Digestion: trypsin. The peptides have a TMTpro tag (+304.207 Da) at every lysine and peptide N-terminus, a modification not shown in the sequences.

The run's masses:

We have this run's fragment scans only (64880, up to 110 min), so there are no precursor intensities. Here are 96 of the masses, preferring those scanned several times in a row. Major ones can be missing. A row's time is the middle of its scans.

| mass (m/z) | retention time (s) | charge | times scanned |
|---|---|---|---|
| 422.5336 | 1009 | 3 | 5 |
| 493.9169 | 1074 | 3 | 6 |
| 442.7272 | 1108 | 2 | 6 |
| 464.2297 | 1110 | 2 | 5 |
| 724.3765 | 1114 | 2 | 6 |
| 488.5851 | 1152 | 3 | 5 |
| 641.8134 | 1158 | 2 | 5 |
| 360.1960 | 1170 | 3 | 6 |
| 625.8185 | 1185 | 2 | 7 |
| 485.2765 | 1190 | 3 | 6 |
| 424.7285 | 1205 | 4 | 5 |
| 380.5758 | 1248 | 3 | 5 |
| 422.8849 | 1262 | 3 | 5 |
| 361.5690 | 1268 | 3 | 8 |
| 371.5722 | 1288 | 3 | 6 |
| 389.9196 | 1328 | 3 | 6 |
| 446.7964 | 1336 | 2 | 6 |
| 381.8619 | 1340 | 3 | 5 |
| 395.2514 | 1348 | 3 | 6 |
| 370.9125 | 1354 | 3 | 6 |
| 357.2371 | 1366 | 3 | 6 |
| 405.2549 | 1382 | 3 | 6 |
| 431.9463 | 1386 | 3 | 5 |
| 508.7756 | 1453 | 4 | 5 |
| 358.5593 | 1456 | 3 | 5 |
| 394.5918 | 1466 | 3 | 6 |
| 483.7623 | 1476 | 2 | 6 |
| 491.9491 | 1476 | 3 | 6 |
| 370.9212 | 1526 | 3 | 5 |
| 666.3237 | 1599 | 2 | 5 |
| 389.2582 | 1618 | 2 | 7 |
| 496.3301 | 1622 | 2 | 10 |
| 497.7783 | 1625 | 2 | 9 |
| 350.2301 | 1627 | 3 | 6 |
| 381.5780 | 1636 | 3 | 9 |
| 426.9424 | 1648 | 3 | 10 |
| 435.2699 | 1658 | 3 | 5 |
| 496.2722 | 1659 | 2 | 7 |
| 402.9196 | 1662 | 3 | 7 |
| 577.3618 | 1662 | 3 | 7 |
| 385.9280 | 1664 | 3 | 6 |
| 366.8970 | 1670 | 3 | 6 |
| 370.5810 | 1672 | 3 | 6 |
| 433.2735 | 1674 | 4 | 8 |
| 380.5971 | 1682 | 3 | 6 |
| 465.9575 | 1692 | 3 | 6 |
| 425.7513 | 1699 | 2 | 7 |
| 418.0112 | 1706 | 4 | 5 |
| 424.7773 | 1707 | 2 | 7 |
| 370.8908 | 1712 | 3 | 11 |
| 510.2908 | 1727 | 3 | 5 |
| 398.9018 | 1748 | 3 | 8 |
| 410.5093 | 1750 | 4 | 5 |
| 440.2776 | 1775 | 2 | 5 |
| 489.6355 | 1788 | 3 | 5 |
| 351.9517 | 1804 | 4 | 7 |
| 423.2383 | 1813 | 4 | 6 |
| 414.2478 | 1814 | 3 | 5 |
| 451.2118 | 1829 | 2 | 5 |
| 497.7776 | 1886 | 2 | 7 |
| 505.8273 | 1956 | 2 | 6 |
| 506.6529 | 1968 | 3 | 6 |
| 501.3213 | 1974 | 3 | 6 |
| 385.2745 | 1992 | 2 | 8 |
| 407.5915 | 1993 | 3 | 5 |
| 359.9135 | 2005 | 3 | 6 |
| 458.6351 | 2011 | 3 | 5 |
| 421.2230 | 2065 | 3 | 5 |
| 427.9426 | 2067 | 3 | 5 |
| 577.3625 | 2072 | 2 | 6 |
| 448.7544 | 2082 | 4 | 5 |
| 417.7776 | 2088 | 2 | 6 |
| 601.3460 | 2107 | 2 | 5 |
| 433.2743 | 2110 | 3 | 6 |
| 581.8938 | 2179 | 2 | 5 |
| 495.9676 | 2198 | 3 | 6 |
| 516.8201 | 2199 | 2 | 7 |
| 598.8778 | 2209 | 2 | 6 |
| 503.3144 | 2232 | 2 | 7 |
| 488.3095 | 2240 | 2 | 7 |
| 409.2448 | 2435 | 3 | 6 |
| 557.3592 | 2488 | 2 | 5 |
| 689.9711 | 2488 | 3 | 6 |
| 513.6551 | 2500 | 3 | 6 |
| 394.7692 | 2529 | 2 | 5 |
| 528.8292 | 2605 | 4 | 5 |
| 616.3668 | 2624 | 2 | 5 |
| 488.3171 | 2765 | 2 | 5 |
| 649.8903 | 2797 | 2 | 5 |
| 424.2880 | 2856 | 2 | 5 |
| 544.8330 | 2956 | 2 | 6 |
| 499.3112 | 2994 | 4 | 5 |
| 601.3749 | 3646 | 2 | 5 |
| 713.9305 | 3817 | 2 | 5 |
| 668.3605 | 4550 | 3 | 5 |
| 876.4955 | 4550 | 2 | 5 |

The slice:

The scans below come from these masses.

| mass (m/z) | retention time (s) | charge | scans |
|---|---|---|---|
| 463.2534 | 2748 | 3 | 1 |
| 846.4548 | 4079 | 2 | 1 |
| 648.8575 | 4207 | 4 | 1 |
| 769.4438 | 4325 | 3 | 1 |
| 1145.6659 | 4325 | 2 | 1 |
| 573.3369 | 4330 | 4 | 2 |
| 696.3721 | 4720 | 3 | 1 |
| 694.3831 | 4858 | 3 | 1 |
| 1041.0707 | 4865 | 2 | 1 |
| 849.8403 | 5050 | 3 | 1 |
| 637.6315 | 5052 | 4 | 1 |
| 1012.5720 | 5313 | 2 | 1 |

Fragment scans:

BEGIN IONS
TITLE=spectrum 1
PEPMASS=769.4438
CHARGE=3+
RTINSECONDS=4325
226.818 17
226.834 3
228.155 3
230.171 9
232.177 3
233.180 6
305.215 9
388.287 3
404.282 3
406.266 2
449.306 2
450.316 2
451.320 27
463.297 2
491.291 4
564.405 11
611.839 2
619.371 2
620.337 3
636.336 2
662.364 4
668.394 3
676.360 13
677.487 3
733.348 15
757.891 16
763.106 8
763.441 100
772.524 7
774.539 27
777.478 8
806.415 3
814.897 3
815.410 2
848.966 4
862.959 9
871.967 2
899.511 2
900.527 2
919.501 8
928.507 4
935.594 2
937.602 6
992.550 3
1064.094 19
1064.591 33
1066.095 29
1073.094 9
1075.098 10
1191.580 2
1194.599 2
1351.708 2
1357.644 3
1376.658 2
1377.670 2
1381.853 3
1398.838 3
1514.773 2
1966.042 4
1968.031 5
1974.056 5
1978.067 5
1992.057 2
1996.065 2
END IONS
ID: W(ox)EDGKEYPLIK - toss-up
Peak labels:
y1	451.320
y2	564.405
y3	677.487
y4	774.539
y5	937.602
y10²⁺	900.527
b2	636.336
b9²⁺	871.967
b10²⁺	928.507
b3-H2O	733.348
b5-H2O²⁺	611.839
b6-H2O	1351.708
b6-H2O²⁺	676.360
b7-H2O	1514.773
b7-H2O²⁺	757.891
b8-H2O²⁺	806.415
b9-H2O²⁺	862.959
b10-H2O²⁺	919.501
parent-H2O³⁺	763.441
internal GKE	619.371
tag ion	305.215

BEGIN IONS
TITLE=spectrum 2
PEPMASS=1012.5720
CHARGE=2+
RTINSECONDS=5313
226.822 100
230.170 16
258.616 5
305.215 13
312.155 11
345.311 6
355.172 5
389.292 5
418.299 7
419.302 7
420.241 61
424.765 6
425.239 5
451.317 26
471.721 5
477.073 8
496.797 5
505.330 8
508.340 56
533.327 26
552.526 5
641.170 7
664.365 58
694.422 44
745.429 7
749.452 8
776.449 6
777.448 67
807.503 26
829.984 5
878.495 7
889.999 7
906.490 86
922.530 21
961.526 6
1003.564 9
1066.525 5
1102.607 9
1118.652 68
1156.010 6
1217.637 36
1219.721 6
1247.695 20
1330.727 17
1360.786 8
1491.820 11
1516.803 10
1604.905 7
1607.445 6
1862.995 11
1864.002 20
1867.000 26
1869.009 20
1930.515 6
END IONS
ID: DIMIEPVDIWGK - near certain
Peak labels:
y1	451.317
y2	508.340
y3	694.422
y4	807.503
y5	922.530
y7	1118.652
y8	1247.695
y9	1360.786
y10	1491.820
y11	1604.905
b1	420.241
b2	533.327
b3	664.365
b4	777.448
b5	906.490
b7	1102.607
b8	1217.637
b9	1330.727
b10	1516.803
a2	505.330
a4	749.452
a5	878.495
internal PVD	312.155
internal PVDI	425.239
tag ion	305.215

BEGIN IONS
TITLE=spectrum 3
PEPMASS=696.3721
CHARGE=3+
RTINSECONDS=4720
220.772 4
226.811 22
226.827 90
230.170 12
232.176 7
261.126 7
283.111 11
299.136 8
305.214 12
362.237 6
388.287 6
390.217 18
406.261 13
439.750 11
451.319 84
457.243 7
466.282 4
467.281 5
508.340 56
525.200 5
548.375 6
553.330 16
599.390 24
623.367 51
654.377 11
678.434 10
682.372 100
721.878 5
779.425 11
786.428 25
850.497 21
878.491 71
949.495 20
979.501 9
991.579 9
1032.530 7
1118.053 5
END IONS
ID: TFEPVIM(ox)YYDGK - near certain
Peak labels:
y1	451.319
y2	508.340
y3	623.367
y4	786.428
y5	949.495
b1	406.261
b2	553.330
b3	682.372
b4	779.425
b5	878.491
b6	991.579
y6-CH4SO	1032.530
a3	654.377
a5	850.497
internal IM(ox)	261.126
tag ion	305.214

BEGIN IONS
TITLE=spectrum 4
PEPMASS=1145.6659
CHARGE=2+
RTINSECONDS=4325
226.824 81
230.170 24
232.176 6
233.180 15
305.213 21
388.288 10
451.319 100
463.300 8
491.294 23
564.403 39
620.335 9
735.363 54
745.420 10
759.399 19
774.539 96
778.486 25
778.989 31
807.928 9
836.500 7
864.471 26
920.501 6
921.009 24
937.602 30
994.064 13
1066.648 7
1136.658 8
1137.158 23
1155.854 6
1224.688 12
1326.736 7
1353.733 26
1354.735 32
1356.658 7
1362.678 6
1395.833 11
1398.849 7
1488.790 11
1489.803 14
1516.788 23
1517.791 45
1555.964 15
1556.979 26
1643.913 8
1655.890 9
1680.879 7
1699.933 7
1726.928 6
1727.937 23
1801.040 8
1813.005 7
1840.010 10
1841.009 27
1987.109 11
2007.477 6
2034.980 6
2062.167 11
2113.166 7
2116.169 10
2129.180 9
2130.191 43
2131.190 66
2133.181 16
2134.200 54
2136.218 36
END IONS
ID: WEDGKEYPLIK - near certain
Peak labels:
y1	451.319
y2	564.403
y4	774.539
y5	937.602
y6	1066.648
y8	1555.964
y8²⁺	778.486
b1	491.294
b2	620.335
b3	735.363
b5	1224.688
b6	1353.733
b7	1516.788
b9	1726.928
b10	1840.010
b10²⁺	920.501
a1	463.300
a7	1488.790
parent-H2O²⁺	1136.658
parent-NH3²⁺	1137.158
tag ion	305.213
y8²⁺ 13C	778.989
b6 13C	1354.735
a7 13C	1489.803
y8 13C	1556.979

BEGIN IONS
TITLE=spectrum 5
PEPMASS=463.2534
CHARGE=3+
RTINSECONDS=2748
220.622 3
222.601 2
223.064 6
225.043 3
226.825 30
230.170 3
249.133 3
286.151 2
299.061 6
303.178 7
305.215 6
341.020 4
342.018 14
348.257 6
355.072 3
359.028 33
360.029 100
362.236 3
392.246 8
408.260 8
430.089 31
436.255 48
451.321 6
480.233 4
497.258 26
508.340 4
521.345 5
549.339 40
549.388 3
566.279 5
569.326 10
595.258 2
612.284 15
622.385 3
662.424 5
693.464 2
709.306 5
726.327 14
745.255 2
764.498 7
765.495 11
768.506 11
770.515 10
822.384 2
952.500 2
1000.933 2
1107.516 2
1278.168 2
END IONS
ID: MLLNN(deam)GHQR - near certain
Peak labels:
y2	303.178
y3²⁺	220.622
y4	497.258
y4²⁺	249.133
y5	612.284
y6	726.327
y8	952.500
b1	436.255
b2	549.339
b3	662.424
y2-NH3	286.151
y4-NH3	480.233
y5-NH3	595.258
y6-NH3	709.306
y7-NH3	822.384
a1	408.260
a2	521.345
tag ion	305.215

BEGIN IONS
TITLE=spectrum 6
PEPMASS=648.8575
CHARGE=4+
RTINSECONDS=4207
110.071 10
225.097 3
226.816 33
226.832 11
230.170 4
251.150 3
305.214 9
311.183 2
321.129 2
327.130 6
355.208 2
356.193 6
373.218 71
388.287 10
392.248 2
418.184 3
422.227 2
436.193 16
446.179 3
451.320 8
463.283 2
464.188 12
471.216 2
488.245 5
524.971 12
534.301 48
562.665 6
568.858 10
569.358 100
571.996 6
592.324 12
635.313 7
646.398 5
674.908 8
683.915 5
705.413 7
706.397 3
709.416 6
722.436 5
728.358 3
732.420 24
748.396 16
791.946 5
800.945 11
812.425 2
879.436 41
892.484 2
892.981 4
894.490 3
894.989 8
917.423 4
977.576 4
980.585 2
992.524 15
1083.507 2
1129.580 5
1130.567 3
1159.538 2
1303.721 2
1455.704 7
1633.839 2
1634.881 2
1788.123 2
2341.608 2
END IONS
ID: SAELKPGGN(deam)HIMLFDPTR - near certain
Peak labels:
y3	373.218
y4	488.245
y5	635.313
y6	748.396
y7	879.436
y8	992.524
y9	1129.580
y13	1455.704
y13²⁺	728.358
b1	392.248
b2	463.283
b3	592.324
b4	705.413
b5²⁺	569.358
b7²⁺	646.398
b8²⁺	674.908
b9²⁺	732.420
b10²⁺	800.945
b10³⁺	534.301
b11³⁺	571.996
y3-H2O	355.208
y3-NH3	356.193
y4-NH3	471.216
b10-H2O²⁺	791.946
internal HI	251.150
internal PGGN(deam)	327.130
internal PGGN(deam)H	464.188
imm(H)	110.071
tag ion	305.214

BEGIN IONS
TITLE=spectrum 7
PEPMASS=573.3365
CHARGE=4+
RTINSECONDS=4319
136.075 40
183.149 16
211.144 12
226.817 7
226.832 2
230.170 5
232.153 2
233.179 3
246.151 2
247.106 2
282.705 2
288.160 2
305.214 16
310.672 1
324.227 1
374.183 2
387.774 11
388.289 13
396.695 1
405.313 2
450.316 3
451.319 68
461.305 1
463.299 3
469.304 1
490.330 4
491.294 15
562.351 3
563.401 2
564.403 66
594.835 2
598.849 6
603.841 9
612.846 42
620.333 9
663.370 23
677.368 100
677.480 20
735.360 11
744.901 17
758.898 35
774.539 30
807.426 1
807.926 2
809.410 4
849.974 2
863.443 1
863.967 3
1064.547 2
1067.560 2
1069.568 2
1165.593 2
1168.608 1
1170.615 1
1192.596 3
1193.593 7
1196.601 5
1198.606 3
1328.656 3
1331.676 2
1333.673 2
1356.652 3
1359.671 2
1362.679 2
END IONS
The same neutral mass as scan 4, in a different charge state and at about the same time. The peaks in common include scan 4's b1, b2, b3, y1, y2 and y4.
ID: WEDGKEYPLIK - near certain
Peak labels:
y1	451.319
y2	564.403
y2²⁺	282.705
y3	677.480
y4	774.539
y4²⁺	387.774
y5²⁺	469.304
b1	491.294
b2	620.333
b3	735.360
b5²⁺	612.846
b6²⁺	677.368
b7²⁺	758.898
b8²⁺	807.426
b9²⁺	863.967
b5-H2O²⁺	603.841
a1	463.299
internal PL-CO	183.149
internal PL	211.144
internal PLI	324.227
internal GK	490.330
internal KE	562.351
imm(Y)	136.075
tag ion	305.214
b8²⁺ 13C	807.926

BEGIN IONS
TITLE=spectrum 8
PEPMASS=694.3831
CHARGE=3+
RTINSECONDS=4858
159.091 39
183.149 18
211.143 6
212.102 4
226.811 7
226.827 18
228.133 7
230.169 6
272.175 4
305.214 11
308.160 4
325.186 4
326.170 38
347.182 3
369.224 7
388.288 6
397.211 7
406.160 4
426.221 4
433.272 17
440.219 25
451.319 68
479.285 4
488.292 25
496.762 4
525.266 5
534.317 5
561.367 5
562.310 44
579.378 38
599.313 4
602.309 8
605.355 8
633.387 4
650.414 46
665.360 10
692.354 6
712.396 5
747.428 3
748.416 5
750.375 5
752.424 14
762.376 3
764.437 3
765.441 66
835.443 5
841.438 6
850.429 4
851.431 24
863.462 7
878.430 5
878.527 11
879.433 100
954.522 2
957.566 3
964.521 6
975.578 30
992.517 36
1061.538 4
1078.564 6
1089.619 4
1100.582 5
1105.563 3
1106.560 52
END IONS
ID: QEMWINPLDAQK - near certain
Peak labels:
y1	451.319
y2	579.378
y3	650.414
y4	765.441
y5	878.527
y6	975.578
y6²⁺	488.292
y7	1089.619
b1	433.272
b2	562.310
b4	879.433
b5	992.517
b6	1106.560
y2-H2O	561.367
y3-NH3	633.387
y4-H2O	747.428
y4-NH3	748.416
y6-H2O	957.566
y6-H2O²⁺	479.285
a2	534.317
a3	665.360
a5	964.521
a6	1078.564
internal PL-CO	183.149
internal PL	211.143
internal NP	212.102
internal IN	228.133
internal INP	325.186
internal PLD	326.170
internal PLDAQ	525.266
imm(W)	159.091
tag ion	305.214

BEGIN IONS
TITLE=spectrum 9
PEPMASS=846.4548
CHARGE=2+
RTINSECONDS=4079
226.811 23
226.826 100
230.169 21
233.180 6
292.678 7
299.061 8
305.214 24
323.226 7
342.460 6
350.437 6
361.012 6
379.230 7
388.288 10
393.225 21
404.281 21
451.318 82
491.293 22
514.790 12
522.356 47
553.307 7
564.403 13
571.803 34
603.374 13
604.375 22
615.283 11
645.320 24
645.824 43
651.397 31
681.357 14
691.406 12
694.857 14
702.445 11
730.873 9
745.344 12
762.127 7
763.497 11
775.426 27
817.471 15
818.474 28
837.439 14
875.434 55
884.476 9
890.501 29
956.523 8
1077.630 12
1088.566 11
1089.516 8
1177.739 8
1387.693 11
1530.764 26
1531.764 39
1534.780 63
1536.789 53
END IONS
ID: GAGLVDFIHSESR - very likely
Peak labels:
y5	615.283
y7	875.434
b4	603.374
b5	702.445
b6	817.471
b8	1077.630
tag ion	305.214

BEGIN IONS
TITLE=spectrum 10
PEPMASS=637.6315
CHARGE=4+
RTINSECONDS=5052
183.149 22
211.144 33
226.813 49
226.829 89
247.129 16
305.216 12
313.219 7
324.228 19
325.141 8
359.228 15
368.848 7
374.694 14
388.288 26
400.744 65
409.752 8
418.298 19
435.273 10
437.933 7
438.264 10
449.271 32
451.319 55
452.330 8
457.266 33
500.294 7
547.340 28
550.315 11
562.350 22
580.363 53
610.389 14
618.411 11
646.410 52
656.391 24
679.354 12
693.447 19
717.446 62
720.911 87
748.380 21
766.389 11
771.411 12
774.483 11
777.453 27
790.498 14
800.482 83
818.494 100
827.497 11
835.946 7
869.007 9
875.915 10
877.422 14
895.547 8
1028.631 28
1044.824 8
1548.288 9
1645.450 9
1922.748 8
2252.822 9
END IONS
ID: SSAESLKEIVTTIEK - near certain
Peak labels:
y1	451.319
y2	580.363
y3	693.447
y5	895.547
b3	550.315
b4	679.354
b5	766.389
b7²⁺	656.391
b8²⁺	720.911
b9²⁺	777.453
y2-H2O	562.350
b5-H2O	748.380
b11-NH3²⁺	869.007
tag ion	305.216

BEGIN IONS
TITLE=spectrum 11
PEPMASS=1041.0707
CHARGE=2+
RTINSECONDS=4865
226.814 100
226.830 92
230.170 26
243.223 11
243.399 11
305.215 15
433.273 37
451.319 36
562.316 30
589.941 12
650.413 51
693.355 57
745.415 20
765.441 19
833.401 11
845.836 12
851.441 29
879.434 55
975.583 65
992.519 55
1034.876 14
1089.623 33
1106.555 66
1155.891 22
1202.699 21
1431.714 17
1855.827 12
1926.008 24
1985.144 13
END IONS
Same neutral mass as scan 8, in a different charge state and at about the same time. Recurring here: that scan's b4, b5, b6, y1, y3, y4, y6 and y7.
ID: QEMWINPLDAQK - near certain
Peak labels:
y1	451.319
y3	650.413
y4	765.441
y6	975.583
y7	1089.623
y8	1202.699
b1	433.273
b2	562.316
b3	693.355
b4	879.434
b5	992.519
b6	1106.555
b9	1431.714
a4	851.441
tag ion	305.215

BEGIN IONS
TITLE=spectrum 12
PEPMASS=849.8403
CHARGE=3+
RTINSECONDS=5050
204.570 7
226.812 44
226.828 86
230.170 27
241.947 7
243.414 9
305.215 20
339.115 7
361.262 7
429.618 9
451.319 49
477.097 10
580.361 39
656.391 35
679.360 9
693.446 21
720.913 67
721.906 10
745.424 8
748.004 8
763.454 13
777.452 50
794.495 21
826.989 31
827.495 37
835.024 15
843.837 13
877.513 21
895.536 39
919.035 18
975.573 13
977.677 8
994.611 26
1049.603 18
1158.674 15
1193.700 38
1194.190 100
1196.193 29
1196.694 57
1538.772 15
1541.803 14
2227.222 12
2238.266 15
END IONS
Same neutral mass as scan 10, at another charge and at about the same time. Shared peaks include that scan's b4, b7²⁺, b8²⁺, b9²⁺, y1, y2, y3 and y5.
ID: SSAESLKEIVTTIEK - near certain
Peak labels:
y1	451.319
y2	580.361
y3	693.446
y4	794.495
y5	895.536
y6	994.611
y9²⁺	835.024
b4	679.360
b7²⁺	656.391
b8²⁺	720.913
b9²⁺	777.452
b10²⁺	826.989
b11²⁺	877.513
b12-H2O²⁺	919.035
b13-H2O²⁺	975.573
parent-H2O³⁺	843.837
tag ion	305.215
b10²⁺ 13C	827.495

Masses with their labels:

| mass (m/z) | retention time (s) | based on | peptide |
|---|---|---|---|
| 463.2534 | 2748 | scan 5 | MLLNN(deam)GHQR |
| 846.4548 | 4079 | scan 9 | GAGLVDFIHSESR |
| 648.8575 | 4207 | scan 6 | SAELKPGGN(deam)HIMLFDPTR |
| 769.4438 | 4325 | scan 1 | W(ox)EDGKEYPLIK (uncertain) |
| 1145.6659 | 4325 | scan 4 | WEDGKEYPLIK |
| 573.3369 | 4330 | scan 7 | WEDGKEYPLIK |
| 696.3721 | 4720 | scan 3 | TFEPVIM(ox)YYDGK |
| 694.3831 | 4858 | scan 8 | QEMWINPLDAQK |
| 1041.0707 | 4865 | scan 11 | QEMWINPLDAQK |
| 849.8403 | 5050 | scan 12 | SSAESLKEIVTTIEK |
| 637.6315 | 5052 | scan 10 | SSAESLKEIVTTIEK |
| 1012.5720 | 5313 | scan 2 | DIMIEPVDIWGK |